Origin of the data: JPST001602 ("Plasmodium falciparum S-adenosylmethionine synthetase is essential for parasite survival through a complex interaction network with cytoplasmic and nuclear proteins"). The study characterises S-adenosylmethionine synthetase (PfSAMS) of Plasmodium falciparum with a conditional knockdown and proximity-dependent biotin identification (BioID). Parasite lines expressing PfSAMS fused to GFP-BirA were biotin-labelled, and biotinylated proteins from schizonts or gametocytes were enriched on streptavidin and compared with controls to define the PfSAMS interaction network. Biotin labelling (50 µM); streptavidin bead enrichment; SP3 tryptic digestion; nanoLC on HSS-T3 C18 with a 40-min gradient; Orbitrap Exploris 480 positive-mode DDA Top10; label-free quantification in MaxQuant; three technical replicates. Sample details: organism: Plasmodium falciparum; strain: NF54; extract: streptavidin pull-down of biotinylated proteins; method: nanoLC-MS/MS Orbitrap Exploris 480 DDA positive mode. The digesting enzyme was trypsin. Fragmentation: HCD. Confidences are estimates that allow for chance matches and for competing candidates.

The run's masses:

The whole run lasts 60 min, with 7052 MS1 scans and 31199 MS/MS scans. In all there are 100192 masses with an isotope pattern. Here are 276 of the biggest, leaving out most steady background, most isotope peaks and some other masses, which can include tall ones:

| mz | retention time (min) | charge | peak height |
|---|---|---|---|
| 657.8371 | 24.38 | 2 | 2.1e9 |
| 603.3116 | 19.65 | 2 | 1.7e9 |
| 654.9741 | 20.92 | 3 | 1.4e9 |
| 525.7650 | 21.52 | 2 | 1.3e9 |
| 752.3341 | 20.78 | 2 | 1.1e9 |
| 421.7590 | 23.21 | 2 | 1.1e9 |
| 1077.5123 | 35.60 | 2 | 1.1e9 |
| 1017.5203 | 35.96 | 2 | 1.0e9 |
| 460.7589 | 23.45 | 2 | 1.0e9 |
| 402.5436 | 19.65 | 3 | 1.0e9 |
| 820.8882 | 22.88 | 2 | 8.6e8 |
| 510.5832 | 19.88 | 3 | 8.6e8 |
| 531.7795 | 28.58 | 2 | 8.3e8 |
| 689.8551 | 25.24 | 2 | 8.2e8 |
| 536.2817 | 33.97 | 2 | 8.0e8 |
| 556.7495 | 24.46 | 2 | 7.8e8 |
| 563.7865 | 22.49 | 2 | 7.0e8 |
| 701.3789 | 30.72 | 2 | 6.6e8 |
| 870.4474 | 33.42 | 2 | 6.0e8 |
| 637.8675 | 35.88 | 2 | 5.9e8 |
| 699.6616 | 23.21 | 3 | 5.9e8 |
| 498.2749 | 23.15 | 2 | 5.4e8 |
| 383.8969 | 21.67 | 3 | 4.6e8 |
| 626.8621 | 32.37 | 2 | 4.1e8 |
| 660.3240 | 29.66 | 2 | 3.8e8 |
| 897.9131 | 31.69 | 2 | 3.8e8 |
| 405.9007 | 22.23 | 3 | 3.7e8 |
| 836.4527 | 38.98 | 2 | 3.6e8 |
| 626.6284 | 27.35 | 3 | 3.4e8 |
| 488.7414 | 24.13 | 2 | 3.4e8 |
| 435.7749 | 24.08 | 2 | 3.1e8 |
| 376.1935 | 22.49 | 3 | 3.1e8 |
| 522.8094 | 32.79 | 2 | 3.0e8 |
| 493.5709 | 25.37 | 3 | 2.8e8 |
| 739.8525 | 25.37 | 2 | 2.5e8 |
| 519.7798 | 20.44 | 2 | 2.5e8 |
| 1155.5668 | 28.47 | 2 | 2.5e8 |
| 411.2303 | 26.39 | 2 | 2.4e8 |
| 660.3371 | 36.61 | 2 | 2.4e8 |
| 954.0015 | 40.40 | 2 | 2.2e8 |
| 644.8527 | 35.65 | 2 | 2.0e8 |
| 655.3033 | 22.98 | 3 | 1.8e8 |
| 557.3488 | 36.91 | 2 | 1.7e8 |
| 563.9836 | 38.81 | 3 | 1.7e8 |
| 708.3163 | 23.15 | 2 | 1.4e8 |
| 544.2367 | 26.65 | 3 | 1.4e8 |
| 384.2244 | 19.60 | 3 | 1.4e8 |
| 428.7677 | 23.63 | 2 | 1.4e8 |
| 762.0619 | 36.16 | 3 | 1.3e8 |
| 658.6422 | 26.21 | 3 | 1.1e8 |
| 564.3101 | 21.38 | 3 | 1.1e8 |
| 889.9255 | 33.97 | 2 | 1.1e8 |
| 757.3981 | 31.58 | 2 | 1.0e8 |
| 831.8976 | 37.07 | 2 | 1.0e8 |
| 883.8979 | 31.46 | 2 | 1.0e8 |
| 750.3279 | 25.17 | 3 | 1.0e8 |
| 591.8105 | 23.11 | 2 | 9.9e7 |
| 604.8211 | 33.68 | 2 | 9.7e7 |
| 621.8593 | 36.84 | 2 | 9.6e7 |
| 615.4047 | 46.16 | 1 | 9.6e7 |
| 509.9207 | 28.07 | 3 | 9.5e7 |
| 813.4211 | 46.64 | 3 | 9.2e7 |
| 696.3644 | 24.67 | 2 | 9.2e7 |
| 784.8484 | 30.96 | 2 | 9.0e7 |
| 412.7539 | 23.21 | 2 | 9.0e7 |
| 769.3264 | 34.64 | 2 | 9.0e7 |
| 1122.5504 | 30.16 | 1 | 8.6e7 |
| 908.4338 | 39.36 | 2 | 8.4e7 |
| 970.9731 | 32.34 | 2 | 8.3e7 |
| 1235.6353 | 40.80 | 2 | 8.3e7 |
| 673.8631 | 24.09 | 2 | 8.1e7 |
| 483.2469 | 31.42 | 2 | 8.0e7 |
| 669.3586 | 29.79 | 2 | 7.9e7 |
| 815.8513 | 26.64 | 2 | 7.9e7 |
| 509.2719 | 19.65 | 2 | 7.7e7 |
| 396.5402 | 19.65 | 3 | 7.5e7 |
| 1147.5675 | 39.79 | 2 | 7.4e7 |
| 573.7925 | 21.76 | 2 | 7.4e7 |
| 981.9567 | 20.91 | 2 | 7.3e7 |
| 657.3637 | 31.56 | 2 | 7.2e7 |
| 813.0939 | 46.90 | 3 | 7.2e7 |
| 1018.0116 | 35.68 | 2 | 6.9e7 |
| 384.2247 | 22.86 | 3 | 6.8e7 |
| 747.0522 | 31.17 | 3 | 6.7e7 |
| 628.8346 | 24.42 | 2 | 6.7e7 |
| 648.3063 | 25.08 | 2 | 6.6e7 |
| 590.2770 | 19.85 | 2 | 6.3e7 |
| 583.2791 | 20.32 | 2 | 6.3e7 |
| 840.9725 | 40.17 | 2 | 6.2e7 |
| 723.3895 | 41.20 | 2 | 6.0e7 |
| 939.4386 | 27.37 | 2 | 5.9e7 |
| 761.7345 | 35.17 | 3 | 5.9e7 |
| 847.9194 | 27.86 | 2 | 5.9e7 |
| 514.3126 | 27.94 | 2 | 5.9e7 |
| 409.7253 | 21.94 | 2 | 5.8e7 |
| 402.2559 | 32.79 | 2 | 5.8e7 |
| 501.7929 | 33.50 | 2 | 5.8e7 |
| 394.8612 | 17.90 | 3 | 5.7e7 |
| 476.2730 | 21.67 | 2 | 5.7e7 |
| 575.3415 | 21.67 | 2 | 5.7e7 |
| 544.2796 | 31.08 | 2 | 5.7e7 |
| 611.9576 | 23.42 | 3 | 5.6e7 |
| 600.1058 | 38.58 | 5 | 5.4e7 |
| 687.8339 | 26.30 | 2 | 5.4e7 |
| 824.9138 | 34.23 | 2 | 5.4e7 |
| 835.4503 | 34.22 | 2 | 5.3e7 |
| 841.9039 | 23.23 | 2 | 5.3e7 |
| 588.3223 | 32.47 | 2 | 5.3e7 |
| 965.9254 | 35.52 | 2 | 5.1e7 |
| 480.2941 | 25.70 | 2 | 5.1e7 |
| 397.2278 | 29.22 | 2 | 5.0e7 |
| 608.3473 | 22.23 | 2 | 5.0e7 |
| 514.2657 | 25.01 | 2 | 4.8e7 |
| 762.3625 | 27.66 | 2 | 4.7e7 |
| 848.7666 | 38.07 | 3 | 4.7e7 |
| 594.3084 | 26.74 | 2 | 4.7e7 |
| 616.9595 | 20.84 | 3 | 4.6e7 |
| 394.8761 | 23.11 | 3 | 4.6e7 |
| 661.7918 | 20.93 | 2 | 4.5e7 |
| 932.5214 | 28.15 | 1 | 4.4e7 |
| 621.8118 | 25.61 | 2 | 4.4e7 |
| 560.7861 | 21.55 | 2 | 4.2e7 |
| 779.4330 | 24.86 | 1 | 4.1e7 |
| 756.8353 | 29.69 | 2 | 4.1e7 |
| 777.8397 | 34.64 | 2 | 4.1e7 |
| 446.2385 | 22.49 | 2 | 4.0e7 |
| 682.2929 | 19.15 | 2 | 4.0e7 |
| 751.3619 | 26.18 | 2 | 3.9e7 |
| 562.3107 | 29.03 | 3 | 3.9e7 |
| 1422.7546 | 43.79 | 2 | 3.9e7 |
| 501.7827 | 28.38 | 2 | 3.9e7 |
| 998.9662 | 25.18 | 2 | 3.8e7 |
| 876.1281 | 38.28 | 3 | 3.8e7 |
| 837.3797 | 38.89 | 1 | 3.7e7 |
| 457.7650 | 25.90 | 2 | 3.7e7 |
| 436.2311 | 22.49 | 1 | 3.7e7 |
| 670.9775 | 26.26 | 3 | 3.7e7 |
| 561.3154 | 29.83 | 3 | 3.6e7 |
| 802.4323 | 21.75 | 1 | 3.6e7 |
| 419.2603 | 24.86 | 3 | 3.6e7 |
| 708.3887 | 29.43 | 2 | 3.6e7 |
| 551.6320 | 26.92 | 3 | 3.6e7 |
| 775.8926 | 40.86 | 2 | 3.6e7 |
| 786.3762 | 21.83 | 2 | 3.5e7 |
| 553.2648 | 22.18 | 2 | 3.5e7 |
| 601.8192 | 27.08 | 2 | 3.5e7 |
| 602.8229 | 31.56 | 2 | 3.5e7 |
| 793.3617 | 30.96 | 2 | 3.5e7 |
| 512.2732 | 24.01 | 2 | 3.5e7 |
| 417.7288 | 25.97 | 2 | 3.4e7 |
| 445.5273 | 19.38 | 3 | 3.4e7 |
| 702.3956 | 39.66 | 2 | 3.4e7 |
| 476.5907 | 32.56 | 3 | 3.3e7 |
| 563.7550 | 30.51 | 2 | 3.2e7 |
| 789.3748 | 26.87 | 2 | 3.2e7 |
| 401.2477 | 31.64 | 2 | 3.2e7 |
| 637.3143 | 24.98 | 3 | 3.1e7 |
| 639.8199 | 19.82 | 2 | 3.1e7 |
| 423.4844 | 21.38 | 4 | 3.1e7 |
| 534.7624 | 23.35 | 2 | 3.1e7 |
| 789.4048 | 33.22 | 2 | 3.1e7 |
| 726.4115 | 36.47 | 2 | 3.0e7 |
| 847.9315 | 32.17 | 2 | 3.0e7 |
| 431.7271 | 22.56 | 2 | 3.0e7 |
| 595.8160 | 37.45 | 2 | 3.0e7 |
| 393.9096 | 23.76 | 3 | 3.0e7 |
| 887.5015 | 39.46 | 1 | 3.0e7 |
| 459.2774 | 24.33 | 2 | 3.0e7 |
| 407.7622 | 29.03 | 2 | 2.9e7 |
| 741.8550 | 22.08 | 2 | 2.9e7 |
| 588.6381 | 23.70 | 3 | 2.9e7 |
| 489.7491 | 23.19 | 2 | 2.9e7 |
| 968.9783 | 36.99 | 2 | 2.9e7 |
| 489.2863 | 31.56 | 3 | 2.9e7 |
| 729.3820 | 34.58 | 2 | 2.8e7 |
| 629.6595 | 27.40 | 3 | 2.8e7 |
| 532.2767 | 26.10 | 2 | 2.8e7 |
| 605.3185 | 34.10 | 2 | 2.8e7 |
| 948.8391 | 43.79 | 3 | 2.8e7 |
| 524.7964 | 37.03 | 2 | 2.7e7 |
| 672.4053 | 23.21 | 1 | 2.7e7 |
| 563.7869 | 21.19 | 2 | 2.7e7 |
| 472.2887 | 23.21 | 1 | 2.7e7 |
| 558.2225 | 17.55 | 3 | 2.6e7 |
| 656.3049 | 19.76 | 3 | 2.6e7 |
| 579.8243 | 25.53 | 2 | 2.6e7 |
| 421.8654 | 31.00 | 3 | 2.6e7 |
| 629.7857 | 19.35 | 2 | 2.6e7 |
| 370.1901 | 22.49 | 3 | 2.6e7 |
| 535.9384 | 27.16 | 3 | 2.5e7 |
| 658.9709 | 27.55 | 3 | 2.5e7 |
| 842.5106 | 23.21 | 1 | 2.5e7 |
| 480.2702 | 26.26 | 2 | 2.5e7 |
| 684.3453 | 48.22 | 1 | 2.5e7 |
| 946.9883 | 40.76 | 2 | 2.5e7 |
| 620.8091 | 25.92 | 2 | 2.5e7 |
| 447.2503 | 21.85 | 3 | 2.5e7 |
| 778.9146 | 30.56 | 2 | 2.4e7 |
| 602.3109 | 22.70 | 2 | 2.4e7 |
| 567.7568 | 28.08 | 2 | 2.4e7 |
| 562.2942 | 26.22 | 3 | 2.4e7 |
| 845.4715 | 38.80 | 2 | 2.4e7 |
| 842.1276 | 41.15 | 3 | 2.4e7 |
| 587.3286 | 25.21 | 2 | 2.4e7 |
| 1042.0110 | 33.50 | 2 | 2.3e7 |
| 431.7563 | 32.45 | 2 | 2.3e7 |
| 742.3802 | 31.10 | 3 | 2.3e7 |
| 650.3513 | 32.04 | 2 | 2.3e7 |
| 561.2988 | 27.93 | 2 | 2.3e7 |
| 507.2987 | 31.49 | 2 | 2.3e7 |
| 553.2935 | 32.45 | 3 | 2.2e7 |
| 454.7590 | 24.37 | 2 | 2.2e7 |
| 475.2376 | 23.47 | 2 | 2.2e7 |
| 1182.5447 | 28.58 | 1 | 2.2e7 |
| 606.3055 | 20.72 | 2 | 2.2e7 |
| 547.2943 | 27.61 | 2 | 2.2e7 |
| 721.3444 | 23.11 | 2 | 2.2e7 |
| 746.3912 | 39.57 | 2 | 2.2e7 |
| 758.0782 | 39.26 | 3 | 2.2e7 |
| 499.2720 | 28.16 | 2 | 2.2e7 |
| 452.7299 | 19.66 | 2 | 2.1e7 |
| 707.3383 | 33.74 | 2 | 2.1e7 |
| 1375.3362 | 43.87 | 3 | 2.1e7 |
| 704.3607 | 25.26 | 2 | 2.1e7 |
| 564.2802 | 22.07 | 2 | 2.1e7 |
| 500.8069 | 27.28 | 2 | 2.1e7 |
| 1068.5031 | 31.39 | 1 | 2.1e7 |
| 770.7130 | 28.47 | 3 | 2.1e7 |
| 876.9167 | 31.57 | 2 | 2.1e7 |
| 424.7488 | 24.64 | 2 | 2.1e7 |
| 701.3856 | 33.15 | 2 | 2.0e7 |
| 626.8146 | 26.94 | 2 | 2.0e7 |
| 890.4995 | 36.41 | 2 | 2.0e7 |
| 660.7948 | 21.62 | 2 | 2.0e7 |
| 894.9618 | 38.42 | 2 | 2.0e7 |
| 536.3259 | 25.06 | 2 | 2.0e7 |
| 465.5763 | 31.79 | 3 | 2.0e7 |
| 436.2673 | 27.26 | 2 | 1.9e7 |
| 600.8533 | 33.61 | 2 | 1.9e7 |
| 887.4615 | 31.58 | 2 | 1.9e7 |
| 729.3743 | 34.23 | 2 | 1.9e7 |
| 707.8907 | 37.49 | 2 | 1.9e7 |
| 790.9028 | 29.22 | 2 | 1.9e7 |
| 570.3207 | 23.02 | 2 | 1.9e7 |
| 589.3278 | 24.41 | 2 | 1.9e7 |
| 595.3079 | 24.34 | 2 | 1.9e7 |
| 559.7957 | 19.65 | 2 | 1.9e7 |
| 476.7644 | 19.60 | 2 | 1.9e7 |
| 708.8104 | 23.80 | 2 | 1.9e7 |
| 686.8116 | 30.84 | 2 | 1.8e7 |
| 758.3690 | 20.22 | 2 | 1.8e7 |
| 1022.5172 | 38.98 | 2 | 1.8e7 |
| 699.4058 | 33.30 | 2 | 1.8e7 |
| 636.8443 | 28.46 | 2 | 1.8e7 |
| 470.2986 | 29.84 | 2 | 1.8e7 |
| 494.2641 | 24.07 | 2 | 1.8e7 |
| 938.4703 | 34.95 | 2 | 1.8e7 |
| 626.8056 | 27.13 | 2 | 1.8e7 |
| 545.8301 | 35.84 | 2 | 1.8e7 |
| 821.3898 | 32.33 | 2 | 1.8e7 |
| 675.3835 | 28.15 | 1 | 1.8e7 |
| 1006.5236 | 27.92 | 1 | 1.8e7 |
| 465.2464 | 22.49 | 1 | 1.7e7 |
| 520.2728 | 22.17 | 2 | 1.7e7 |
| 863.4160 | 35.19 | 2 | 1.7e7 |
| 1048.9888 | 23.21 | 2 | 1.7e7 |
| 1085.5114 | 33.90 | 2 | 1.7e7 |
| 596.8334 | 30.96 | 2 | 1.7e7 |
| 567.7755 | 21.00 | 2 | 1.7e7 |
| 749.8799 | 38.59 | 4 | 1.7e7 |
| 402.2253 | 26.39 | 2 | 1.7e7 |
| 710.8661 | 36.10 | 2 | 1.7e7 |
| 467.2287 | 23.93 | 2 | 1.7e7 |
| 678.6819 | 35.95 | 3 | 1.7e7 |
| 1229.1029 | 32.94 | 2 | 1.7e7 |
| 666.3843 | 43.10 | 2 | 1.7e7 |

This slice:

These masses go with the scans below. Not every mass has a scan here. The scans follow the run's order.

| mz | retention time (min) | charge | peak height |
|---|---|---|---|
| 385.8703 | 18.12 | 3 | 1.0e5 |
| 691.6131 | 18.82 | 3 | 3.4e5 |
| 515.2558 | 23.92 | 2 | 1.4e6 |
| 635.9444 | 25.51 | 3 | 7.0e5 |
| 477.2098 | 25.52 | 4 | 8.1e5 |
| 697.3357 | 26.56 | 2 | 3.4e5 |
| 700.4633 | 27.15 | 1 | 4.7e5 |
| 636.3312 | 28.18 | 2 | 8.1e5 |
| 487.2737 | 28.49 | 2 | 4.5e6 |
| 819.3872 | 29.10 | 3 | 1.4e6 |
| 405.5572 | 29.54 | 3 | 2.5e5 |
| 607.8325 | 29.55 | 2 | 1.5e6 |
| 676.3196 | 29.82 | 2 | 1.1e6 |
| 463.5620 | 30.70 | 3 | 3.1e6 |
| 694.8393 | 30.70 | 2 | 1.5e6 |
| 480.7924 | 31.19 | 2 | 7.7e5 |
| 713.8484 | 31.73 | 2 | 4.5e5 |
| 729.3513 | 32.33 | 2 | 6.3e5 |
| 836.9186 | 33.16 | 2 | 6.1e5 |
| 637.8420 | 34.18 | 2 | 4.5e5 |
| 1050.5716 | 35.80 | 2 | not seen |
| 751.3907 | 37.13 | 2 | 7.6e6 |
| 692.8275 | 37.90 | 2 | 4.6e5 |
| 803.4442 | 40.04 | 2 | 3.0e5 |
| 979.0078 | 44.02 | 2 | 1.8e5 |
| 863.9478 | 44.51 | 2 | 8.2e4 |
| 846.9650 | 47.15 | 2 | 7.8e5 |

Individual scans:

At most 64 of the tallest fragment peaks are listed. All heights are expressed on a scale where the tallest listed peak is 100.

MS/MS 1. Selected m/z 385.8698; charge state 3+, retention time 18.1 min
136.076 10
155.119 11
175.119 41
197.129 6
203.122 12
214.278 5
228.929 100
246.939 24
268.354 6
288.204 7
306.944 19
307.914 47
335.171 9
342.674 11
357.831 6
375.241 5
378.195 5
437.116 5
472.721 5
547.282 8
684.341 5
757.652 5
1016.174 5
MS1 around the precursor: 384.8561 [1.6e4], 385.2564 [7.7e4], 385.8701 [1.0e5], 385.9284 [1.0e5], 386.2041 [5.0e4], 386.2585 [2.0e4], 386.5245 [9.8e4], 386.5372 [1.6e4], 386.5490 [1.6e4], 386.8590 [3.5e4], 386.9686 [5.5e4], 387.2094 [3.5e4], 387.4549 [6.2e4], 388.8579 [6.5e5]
Peak labels:
y1 175.12
y2 288.20
y3 375.24
y5 547.28
y6 684.34
y6^2+ 342.67
y7^2+ 378.20
a2 203.12
Matches:
* VMVAAHGN(+0.98)SLR: strong, 95%

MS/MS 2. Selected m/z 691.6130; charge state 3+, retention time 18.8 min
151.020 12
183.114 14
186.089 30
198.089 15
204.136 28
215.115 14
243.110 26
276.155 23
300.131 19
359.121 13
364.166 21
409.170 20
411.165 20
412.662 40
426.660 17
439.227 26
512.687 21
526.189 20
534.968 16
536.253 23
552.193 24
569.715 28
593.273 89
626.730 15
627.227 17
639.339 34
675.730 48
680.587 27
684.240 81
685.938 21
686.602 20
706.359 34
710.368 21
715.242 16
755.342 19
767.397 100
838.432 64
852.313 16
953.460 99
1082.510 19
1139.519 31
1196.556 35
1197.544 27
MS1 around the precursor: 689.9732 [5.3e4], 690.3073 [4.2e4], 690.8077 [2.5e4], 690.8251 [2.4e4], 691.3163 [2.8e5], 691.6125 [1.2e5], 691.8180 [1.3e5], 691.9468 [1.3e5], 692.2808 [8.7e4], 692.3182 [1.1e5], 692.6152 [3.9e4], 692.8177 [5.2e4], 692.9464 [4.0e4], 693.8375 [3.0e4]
Peak labels:
y2 204.14
y3 364.17
y5 536.25
y6 593.27
y7 706.36
b5 552.19
b7 852.31
b7^2+ 426.66
b9^2+ 512.69
b10^2+ 569.72
b11^2+ 626.73
b12^2+ 684.24
b12-NH3^2+ 675.73
parent-NH3^3+ 685.94
b11^2+ 13C 627.23
Matches:
* C(+39.99)GVHDYHGDNNDLGTAC(+57.02)GK: moderate, 70%
* other: very weak, 30%

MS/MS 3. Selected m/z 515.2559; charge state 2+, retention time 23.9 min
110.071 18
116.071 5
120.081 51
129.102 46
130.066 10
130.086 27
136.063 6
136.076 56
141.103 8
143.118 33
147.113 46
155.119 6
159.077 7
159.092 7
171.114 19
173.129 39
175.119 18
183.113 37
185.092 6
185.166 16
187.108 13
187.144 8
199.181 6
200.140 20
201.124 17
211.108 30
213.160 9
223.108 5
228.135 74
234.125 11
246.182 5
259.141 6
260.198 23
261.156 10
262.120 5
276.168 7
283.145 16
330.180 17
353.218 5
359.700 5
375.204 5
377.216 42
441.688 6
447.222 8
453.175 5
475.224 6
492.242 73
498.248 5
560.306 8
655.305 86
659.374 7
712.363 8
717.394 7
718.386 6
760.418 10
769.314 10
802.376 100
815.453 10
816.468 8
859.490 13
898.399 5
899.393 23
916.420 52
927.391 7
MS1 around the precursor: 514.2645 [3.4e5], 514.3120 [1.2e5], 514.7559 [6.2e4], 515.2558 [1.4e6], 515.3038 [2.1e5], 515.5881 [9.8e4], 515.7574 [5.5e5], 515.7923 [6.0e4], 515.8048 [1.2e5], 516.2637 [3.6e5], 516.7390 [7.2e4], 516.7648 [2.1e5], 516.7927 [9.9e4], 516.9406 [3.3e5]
Peak labels:
y1 175.12
y2 276.17
y3 377.22
y4 492.24
y5 655.31
y6 802.38
y7 916.42
b2 228.14
b3 375.20
y2-NH3 259.14
y7-NH3 899.39
b2-NH3 211.11
a2 200.14
int. NF-CO 234.13
int. NF 262.12
immonium F 120.08
immonium Y 136.08
Matches:
* LNFYDTTR: very strong, 99%

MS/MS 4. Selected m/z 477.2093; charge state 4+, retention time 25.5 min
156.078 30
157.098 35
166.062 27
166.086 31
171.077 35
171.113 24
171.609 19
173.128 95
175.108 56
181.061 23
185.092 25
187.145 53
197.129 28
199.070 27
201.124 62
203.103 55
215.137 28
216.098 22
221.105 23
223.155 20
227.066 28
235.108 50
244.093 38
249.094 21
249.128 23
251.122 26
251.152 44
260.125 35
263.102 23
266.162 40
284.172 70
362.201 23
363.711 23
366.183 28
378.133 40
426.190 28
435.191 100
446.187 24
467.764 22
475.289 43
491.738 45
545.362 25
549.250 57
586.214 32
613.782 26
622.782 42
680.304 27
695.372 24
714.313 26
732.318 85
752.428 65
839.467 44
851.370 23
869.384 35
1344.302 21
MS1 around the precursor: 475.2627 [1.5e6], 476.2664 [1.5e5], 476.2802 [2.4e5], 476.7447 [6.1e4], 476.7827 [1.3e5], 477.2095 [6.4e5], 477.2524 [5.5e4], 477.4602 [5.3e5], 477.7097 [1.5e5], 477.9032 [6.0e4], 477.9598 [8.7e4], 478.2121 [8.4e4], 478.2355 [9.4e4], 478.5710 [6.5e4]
Peak labels:
y2 284.17
y6 732.32
y7 869.38
y7^2+ 435.19
y8^2+ 491.74
y9^2+ 549.25
y10^2+ 622.78
y11^2+ 680.30
b2 203.10
b4 446.19
y2-H2O 266.16
y6-H2O 714.31
y7-H2O 851.37
y7-H2O^2+ 426.19
y10-H2O^2+ 613.78
b2-H2O 185.09
a2 175.11
int. DFD 378.13
Matches:
* TTQDTDFDLHGMMEHK: very strong, 99%

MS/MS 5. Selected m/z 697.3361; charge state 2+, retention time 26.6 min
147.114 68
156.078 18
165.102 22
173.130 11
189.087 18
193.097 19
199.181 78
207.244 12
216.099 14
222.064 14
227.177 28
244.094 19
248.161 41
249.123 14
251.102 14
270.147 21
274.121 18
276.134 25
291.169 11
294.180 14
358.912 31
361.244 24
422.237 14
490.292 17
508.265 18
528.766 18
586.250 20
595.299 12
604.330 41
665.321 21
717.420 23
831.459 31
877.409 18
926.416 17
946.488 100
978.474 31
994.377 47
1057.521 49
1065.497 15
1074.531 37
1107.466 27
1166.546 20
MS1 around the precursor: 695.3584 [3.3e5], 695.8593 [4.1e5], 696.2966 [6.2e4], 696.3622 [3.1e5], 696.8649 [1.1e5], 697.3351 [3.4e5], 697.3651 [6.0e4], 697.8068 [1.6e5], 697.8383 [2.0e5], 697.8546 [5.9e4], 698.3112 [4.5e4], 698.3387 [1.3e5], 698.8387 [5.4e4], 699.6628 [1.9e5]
Peak labels:
y1 147.11
y2 248.16
y3 361.24
y4 490.29
y5 604.33
y6 717.42
y7 831.46
y8 946.49
y9 1074.53
y9-NH3 1057.52
y9-H2O^2+ 528.77
int. QD-CO 216.10
int. QD 244.09
int. FQ 276.13
Matches:
* GDFQDNLNEITK: very strong, 99%

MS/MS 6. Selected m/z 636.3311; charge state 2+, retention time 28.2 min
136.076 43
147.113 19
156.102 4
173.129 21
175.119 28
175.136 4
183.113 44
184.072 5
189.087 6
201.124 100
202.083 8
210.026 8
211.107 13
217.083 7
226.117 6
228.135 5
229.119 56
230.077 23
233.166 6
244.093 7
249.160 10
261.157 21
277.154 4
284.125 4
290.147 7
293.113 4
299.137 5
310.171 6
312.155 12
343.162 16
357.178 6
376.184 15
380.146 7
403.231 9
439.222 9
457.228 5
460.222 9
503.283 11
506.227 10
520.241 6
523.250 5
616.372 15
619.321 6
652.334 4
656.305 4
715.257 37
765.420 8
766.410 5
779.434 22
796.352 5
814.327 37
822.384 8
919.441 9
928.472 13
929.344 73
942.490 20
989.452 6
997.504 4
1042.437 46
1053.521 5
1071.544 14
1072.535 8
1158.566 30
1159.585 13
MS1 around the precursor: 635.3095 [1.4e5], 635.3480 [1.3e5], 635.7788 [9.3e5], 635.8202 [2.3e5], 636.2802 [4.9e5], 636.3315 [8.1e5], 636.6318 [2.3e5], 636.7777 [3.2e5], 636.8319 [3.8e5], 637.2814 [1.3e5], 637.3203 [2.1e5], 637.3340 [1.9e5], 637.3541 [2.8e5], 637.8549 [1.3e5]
Peak labels:
y1 147.11
y4 503.28
y5 616.37
y6 779.43
y7 942.49
y8 1071.54
y9 1158.57
b2 201.12
b5 656.31
y8-H2O 1053.52
b2-H2O 183.11
b3-H2O 312.16
a2 173.13
int. LNE 357.18
int. SEY 380.15
int. YLNE 520.24
immonium Y 136.08
Matches:
* ISEYYLNEIK: very strong, 99%

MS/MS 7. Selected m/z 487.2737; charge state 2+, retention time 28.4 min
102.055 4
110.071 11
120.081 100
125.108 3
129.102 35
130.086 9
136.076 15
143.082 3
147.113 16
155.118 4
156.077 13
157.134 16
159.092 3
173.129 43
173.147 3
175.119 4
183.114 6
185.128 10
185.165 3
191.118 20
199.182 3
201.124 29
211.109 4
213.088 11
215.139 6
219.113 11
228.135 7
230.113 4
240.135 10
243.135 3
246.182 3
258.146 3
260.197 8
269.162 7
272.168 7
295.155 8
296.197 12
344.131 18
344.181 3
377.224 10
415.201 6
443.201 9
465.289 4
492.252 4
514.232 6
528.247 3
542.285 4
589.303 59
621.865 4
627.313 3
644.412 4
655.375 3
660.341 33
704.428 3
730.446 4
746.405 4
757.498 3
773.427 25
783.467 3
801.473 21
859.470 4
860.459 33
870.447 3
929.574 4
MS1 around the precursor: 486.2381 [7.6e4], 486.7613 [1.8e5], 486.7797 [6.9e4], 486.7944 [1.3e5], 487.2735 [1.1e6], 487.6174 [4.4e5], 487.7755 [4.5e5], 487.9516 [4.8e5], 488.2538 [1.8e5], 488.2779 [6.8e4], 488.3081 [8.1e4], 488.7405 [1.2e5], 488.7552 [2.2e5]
Peak labels:
y1 147.11
y2 246.18
y3 377.22
y4 492.25
y5 589.30
y5^2+ 295.16
y6 660.34
y7 773.43
y8 860.46
b2 201.12
y1-H2O 129.10
y1-NH3 130.09
b2-H2O 183.11
b3-H2O 296.20
a2 173.13
int. PDM 344.13
Matches:
* LSLAPDMVK: very strong, 99%

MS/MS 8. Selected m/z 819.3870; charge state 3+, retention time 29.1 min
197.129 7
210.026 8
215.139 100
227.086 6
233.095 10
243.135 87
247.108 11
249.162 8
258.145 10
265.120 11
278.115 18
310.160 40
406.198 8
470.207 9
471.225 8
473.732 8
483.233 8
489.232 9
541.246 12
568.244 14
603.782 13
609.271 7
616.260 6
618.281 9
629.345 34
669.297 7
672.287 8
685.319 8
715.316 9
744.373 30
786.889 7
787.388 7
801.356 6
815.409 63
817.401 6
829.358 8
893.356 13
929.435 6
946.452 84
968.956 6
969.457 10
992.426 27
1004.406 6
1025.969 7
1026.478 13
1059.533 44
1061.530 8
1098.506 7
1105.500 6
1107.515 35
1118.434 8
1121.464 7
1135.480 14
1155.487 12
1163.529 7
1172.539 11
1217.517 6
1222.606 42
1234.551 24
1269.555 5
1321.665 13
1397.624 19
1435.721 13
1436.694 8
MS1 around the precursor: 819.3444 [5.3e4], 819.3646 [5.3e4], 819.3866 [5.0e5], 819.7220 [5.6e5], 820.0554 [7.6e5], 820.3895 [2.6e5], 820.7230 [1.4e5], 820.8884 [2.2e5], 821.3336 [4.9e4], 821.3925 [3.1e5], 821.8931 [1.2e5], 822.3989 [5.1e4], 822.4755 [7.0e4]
Peak labels:
y3 629.35
y4 744.37
y5 815.41
y6 946.45
y6^2+ 473.73
y7 1059.53
y8 1222.61
y9 1321.67
y10 1435.72
y11^2+ 786.89
y14^2+ 968.96
y15^2+ 1025.97
y16^2+ 1107.52
b2 243.14
b3 406.20
b9 1135.48
b9^2+ 568.24
b10 1234.55
b11 1397.62
y2-NH3 258.15
y6-NH3 929.44
y16-H2O^2+ 1098.51
y17-NH3^2+ 1163.53
b8-NH3 1004.41
b10-NH3 1217.52
b10-NH3^2+ 609.27
a2 215.14
int. YN 278.12
int. DK(+226.08) 470.21
int. ADK(+226.08) 541.25
int. MADK(+226.08) 672.29
y11^2+ 13C 787.39
y14^2+ 13C 969.46
y15^2+ 13C 1026.48
Matches:
* LEYNYNSHNVYIMADK(+226.08)QK: strong, 90%

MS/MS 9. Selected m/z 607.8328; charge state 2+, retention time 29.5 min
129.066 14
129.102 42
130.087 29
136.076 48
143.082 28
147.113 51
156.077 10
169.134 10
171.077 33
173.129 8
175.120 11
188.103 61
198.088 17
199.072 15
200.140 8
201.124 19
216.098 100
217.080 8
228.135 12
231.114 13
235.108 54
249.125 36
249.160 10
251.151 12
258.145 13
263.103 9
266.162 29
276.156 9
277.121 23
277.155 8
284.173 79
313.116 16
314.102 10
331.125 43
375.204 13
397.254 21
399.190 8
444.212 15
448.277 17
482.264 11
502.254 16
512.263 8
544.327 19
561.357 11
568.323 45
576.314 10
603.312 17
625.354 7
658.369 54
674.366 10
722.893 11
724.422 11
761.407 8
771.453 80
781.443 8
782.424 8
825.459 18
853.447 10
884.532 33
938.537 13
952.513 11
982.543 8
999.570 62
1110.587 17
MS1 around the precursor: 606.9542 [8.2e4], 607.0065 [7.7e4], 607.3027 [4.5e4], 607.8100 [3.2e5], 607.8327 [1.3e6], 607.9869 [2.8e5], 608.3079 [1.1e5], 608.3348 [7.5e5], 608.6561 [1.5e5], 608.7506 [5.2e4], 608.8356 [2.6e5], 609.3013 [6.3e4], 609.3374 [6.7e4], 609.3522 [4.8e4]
Peak labels:
y1 147.11
y2 284.17
y3 397.25
y4 544.33
y5 658.37
y6 771.45
y7 884.53
y8 999.57
b2 216.10
b3 331.13
b4 444.21
y1-H2O 129.10
y1-NH3 130.09
y2-H2O 266.16
y8-NH3 982.54
b2-H2O 198.09
b2-NH3 199.07
b3-H2O 313.12
b3-NH3 314.10
a2 188.10
int. IN-CO 200.14
int. IN 228.14
int. IH 251.15
int. INF 375.20
int. NFIH 512.26
Matches:
* NTDIINFIHK: very strong, 99%

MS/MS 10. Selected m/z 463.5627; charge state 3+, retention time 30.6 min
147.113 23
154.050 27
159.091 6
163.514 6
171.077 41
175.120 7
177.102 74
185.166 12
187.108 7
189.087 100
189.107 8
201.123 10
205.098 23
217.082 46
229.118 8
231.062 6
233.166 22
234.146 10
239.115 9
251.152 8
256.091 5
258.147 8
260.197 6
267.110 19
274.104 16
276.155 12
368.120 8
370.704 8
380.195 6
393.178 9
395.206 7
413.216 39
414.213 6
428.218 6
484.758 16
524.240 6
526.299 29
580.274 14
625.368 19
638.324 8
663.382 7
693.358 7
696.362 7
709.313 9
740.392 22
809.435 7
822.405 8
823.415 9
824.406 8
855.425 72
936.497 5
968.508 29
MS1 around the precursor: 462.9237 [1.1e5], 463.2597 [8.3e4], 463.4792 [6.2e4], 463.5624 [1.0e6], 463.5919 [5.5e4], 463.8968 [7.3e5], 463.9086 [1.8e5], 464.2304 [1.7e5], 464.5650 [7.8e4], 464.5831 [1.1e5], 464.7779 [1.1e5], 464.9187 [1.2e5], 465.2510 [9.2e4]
Peak labels:
y1 147.11
y2 276.16
y3 413.22
y4 526.30
y5 625.37
y6 740.39
y6^2+ 370.70
y7 855.43
y7^2+ 428.22
y8 968.51
y8^2+ 484.76
b2 217.08
b3 274.10
y2-H2O 258.15
y3-H2O 395.21
b3-H2O 256.09
a2 189.09
int. GF-CO 177.10
int. ID-CO 201.12
int. GF 205.10
int. ID 229.12
int. DD 231.06
int. HE-CO 239.12
int. LH 251.15
int. HE 267.11
int. LHE 380.20
Matches:
* SEGFIDDVLHEK: very strong, 99%

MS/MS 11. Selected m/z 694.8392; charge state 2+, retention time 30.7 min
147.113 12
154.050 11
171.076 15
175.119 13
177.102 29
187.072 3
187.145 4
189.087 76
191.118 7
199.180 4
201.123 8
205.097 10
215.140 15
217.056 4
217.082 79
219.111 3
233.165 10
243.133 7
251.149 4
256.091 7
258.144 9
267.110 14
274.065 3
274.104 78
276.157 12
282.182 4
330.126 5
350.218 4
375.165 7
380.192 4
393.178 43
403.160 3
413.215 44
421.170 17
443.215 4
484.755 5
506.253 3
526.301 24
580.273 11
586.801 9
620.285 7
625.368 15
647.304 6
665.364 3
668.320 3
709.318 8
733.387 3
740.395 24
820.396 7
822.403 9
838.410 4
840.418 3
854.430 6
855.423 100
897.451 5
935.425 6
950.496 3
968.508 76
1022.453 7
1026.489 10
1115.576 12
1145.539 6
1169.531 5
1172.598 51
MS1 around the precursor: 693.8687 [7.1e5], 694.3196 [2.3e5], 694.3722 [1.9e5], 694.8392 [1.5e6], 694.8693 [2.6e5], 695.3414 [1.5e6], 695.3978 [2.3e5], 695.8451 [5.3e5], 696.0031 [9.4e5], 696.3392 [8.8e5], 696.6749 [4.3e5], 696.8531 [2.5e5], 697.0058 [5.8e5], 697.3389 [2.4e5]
The same neutral mass as scan 10, in a different charge state and at about the same time. The peaks in common include scan 10's y2, y3, y4, y5, y6, y7, y8 and y8^2+.
Peak labels:
y1 147.11
y2 276.16
y3 413.22
y4 526.30
y5 625.37
y6 740.40
y7 855.42
y8 968.51
y8^2+ 484.76
y9 1115.58
y10 1172.60
y10^2+ 586.80
b2 217.08
b3 274.10
b4 421.17
y2-H2O 258.14
y8-H2O 950.50
b3-H2O 256.09
b4-H2O 403.16
a2 189.09
a4 393.18
int. GF-CO 177.10
int. EG 187.07
int. GF 205.10
int. LH 251.15
int. HE 267.11
int. VLH 350.22
int. LHE 380.19
int. IDDV 443.22
Matches:
* SEGFIDDVLHEK: very strong, 99%
Probably co-isolated: AFFSDSLGVC(+57.02)ER (2+, m/z 694.32): y1 175.12, b2 219.11, y5 620.29, y7 820.40, y8 935.43, y9 1022.45, y10 1169.53

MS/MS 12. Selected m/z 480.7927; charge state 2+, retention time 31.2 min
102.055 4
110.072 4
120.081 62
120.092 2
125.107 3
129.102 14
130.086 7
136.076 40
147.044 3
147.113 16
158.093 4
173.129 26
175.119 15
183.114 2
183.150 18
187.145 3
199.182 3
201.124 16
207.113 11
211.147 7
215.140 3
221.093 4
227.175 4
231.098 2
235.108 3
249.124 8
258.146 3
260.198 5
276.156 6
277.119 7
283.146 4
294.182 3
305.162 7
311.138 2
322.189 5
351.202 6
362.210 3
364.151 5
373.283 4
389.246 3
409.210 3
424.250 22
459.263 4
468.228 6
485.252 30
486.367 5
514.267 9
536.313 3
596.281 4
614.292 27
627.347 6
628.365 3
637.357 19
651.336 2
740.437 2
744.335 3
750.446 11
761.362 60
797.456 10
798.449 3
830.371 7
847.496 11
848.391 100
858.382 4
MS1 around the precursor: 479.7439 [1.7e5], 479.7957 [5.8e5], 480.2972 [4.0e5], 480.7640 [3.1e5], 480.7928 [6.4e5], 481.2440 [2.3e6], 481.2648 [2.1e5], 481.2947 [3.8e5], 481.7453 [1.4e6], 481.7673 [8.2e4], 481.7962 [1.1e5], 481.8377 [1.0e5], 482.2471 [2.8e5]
Peak labels:
y1 147.11
y2 276.16
y3 389.25
y4 536.31
y5 637.36
y6 750.45
y7 847.50
y7^2+ 424.25
b2 211.15
y1-H2O 129.10
y1-NH3 130.09
y2-H2O 258.15
a2 183.15
int. ITF 362.21
int. PITF 459.26
immonium E 102.06
immonium F 120.08
Matches:
* IPITFIEK: very strong, 99%
Probably co-isolated: YGIIYGFK (2+, m/z 480.76): b2 221.09, y2 294.18, y3 351.20, y4 514.27, y6 740.44, y7 797.46

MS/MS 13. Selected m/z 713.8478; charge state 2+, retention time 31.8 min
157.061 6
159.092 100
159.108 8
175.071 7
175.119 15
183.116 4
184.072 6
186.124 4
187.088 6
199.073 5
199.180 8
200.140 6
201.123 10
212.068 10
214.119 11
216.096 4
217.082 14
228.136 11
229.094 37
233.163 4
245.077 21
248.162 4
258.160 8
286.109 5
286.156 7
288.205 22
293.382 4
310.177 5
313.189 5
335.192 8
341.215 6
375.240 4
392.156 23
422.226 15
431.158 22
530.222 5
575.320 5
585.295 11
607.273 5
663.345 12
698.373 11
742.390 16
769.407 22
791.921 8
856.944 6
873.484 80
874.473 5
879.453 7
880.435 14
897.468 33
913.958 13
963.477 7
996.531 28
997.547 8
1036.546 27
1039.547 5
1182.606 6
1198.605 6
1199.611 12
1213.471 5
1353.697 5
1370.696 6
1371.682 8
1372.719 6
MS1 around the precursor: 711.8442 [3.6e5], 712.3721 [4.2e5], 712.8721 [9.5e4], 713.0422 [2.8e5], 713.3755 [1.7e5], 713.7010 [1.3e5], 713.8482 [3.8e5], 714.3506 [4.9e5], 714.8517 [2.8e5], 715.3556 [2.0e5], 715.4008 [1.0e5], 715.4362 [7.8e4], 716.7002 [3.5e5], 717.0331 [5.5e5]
Peak labels:
y2 248.16
y3 335.19
y4 422.23
y5 585.30
y6 698.37
y7 769.41
y8 897.47
y9 996.53
y10 1182.61
b2 245.08
b3 431.16
b4 530.22
y8-H2O 879.45
y8-NH3 880.44
a2 217.08
int. QAL 313.19
immonium W 159.09
Matches:
* DEWVQALYSSTK: very strong, 99%

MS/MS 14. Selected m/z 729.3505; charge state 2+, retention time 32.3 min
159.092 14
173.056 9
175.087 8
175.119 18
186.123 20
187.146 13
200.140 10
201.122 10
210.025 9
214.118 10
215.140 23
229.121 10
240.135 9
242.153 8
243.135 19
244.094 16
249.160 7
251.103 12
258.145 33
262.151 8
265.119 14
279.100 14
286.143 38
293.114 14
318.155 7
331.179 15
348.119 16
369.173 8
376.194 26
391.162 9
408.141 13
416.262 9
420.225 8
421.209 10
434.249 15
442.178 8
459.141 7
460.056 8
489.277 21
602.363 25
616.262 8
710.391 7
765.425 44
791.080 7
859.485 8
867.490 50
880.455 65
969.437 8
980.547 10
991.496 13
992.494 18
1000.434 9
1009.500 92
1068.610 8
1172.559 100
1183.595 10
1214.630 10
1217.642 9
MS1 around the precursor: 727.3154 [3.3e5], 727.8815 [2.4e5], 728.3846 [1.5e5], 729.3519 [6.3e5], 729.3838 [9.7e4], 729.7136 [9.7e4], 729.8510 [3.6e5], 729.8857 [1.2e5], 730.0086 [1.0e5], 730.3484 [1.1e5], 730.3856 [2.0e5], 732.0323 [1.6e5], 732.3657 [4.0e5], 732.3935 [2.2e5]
Peak labels:
y1 175.12
y2 262.15
y3 376.19
y4 489.28
y5 602.36
y6 765.43
y7 880.46
y8 1009.50
y9 1172.56
b2 173.06
b3 286.14
y8-H2O 991.50
a3 258.15
int. DY-CO 251.10
int. YE-CO 265.12
int. DY 279.10
int. YE 293.11
int. YED 408.14
Matches:
* N(+0.98)GIYEDYLLNSR: very strong, 98%

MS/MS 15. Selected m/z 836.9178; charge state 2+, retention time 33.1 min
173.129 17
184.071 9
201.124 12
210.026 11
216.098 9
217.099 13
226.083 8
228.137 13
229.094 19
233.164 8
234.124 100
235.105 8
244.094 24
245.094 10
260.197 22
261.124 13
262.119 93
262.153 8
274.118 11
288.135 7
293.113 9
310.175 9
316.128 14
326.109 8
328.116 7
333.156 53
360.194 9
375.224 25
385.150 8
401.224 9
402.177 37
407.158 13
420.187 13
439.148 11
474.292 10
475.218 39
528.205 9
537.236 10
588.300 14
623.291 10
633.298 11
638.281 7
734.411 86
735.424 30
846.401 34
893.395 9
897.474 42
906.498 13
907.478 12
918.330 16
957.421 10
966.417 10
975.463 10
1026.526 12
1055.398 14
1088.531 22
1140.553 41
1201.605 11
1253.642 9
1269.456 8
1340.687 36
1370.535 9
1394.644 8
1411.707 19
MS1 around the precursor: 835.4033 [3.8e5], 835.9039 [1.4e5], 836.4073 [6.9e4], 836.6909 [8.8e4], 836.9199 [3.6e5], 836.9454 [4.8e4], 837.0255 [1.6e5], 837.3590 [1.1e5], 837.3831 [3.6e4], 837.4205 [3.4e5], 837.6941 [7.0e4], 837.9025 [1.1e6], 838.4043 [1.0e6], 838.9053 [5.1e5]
Peak labels:
y2 260.20
y3 375.22
y4 474.29
y6 734.41
y7 897.47
y8 1026.53
y9 1140.55
y10 1253.64
y11 1340.69
y12 1411.71
b2 262.12
b3 333.16
b4 420.19
b2-NH3 245.09
b3-NH3 316.13
b4-H2O 402.18
a2 234.12
int. SI-CO 173.13
int. SI 201.12
int. NE-CO 216.10
int. NE-H2O 226.08
int. IN 228.14
int. NE 244.09
int. YP 261.12
int. EY 293.11
int. PYV 360.19
int. NEY 407.16
int. PYVD 475.22
int. PYVDI 588.30
Matches:
* NFASINEYPYVDIK: very strong, 99%

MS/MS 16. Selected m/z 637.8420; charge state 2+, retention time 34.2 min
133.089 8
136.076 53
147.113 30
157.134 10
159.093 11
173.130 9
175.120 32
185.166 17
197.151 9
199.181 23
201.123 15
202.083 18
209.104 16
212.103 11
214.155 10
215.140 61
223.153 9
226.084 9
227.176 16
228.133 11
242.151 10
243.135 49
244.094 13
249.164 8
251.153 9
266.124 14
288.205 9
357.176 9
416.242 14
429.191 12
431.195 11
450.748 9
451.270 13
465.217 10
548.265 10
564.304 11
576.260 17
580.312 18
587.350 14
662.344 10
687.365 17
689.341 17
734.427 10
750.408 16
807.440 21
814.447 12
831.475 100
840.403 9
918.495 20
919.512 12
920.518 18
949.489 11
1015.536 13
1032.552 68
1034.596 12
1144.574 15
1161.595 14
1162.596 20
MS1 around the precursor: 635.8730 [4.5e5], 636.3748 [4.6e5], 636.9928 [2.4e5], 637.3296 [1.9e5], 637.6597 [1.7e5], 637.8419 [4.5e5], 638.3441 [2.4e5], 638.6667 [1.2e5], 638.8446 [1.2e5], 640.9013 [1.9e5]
Peak labels:
y1 175.12
y2 288.21
y5 587.35
y6 734.43
y7 831.48
y7^2+ 416.24
y9 1032.55
y10 1161.60
b2 243.14
b3 357.18
y7-NH3 814.45
y8-H2O^2+ 450.75
y10-NH3 1144.57
a2 215.14
int. II-CO 199.18
int. NS 202.08
int. EN-H2O 226.08
int. II 227.18
int. EN 244.09
int. PFAD 431.20
y10 13C 1162.60
Matches:
* IENSPFADIIR: very strong, 99%
Probably co-isolated: HQYFILNNEGIEYLR (3+, m/z 636.99): b2 266.12, b3 429.19, y3 451.27, b4 576.26, y4 580.31, b5 689.34

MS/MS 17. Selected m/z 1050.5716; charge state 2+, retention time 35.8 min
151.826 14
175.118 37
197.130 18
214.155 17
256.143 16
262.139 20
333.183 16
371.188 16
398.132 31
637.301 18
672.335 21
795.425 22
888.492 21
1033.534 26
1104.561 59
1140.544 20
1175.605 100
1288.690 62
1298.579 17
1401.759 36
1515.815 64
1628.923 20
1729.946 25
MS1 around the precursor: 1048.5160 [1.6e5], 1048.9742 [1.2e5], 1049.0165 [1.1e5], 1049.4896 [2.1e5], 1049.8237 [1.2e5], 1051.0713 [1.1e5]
Peak labels:
y1 175.12
y8 888.49
y10 1104.56
y11 1175.61
y12 1288.69
y13 1401.76
y14 1515.82
y15 1628.92
y16 1729.95
b3 371.19
b7-NH3 795.43
a2 214.16
Matches:
* QIETINLIASENLTNTAVR: very strong, 99%

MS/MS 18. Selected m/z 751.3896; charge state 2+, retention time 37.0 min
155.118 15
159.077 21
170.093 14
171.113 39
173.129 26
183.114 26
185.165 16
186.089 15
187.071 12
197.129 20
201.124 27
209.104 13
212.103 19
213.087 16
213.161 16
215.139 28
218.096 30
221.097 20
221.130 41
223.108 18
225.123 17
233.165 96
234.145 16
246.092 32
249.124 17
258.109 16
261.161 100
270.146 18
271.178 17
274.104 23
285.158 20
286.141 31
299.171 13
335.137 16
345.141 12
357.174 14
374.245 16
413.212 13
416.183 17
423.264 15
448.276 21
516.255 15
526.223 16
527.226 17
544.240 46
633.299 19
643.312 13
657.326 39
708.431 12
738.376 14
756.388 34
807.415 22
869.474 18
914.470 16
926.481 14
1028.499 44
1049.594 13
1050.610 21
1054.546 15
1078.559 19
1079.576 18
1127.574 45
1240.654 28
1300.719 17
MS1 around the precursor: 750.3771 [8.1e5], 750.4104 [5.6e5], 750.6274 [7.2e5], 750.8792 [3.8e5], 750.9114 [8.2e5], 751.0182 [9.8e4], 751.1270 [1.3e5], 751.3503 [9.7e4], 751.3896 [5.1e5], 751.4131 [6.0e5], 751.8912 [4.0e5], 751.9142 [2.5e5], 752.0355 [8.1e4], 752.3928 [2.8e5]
Peak labels:
y2 221.10
y3 335.14
y7 633.30
b2 159.08
b3 274.10
b4 345.14
b5 416.18
b6 544.24
b7 657.33
b8 756.39
b9 869.47
b10 926.48
b12 1054.55
b6-H2O 526.22
b8-H2O 738.38
int. GAG 186.09
int. DAA 258.11
int. GIN 285.16
int. IGAG 299.17
Matches:
* TGDAAQIVIGAGINMA: very strong, 99%

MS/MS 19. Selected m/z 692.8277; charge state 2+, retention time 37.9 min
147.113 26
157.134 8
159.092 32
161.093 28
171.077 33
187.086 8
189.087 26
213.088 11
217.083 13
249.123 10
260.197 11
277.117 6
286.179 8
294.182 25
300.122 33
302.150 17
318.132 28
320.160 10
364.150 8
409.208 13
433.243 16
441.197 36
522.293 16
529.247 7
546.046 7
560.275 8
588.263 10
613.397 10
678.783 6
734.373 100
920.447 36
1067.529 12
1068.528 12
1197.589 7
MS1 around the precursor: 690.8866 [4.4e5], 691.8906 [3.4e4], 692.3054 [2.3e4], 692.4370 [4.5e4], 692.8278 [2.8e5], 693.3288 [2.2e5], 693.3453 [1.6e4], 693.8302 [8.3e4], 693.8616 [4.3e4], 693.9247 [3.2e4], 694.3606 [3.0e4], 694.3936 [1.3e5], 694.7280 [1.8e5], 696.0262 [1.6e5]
Peak labels:
y1 147.11
y2 294.18
y3 409.21
y4 522.29
y6 734.37
y7 920.45
y8 1067.53
b2 189.09
b3 318.13
b2-H2O 171.08
b3-H2O 300.12
a2 161.09
int. PD 213.09
int. SE 217.08
int. EF-CO 249.12
int. EF 277.12
int. SEF 364.15
int. PDLD 441.20
immonium W 159.09
y8 13C 1068.53
Matches:
* TSEFWPDLDFK: very strong, 99%

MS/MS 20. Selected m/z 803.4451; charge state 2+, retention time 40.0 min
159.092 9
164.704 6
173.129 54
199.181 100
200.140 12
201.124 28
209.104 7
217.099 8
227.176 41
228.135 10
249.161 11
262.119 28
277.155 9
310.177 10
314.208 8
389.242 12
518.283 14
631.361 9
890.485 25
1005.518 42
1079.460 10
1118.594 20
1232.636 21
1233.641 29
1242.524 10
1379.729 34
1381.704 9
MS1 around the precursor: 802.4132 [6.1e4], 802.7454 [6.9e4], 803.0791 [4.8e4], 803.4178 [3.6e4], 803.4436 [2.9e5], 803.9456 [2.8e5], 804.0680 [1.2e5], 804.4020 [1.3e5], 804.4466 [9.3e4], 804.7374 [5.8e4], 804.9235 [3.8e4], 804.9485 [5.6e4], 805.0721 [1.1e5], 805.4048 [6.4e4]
Peak labels:
y3 389.24
y4 518.28
y5 631.36
y8 890.49
y9 1005.52
y10 1118.59
y11 1232.64
y12 1379.73
b2 227.18
a2 199.18
int. NL-CO 200.14
int. NL 228.14
int. FN 262.12
y11 13C 1233.64
Matches:
* IIFNLDSTALEELK: very strong, 99%

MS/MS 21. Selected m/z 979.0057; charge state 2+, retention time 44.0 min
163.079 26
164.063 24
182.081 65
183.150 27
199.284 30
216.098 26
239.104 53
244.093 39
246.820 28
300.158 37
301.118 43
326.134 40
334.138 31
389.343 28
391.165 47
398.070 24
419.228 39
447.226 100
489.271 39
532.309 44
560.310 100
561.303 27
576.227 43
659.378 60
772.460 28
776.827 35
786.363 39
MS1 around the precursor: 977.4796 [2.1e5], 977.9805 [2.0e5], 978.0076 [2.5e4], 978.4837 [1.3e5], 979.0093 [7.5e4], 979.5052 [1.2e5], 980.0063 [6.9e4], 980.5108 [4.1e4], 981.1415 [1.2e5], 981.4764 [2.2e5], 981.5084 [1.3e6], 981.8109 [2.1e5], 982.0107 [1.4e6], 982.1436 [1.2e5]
Peak labels: no assignments
Matches: no peptide assigned

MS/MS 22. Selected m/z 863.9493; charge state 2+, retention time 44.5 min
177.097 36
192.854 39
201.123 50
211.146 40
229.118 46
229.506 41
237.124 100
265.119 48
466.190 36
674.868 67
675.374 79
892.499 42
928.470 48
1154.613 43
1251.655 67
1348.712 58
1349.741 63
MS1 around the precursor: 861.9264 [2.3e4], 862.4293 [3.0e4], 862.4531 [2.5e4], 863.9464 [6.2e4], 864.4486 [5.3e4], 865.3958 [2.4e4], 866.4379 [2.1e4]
Peak labels:
y7 928.47
y9 1154.61
y10 1251.66
y11 1348.71
y11^2+ 674.87
b2 265.12
a2 237.12
y11^2+ 13C 675.37
Matches:
* TYNPPLIAVWDFYK: strong, 90%

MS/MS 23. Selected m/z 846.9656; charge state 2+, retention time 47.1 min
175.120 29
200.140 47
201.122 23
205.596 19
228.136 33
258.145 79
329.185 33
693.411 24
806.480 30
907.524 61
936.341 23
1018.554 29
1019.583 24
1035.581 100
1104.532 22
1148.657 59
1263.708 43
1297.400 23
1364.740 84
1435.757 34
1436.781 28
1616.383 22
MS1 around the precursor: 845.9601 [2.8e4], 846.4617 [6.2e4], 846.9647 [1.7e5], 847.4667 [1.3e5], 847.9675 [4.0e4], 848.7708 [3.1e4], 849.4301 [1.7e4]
Peak labels:
y1 175.12
y6 806.48
y7 907.52
y8 1035.58
y9 1148.66
y10 1263.71
y11 1364.74
y12 1435.76
b3 258.15
b4 329.19
y8-NH3 1018.55
Matches:
* SGLATDIQTLYEILR: very strong, 99%

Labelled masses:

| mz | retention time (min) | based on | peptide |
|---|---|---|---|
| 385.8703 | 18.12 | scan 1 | VMVAAHGN(+0.98)SLR |
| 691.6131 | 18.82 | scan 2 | C(+39.99)GVHDYHGDNNDLGTAC(+57.02)GK (uncertain) |
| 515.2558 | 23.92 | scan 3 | LNFYDTTR |
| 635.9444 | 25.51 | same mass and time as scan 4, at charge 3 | TTQDTDFDLHGMMEHK |
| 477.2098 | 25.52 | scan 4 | TTQDTDFDLHGMMEHK |
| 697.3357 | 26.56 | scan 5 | GDFQDNLNEITK |
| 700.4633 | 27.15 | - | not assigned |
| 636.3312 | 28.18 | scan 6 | ISEYYLNEIK |
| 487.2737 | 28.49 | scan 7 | LSLAPDMVK |
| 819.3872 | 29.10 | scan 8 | LEYNYNSHNVYIMADK(+226.08)QK |
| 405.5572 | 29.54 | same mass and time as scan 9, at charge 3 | NTDIINFIHK |
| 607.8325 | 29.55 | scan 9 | NTDIINFIHK |
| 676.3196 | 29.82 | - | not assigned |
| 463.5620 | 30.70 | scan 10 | SEGFIDDVLHEK |
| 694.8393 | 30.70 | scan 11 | SEGFIDDVLHEK |
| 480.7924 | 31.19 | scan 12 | IPITFIEK |
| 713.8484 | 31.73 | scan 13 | DEWVQALYSSTK |
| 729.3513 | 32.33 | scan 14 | N(+0.98)GIYEDYLLNSR |
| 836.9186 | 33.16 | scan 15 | NFASINEYPYVDIK |
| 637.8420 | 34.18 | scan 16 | IENSPFADIIR |
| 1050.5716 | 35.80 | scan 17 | QIETINLIASENLTNTAVR |
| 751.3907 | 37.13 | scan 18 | TGDAAQIVIGAGINMA |
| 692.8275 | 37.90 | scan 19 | TSEFWPDLDFK |
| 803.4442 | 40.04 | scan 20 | IIFNLDSTALEELK |
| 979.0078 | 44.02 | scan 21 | not assigned |
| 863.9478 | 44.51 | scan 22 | TYNPPLIAVWDFYK |
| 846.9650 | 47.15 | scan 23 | SGLATDIQTLYEILR |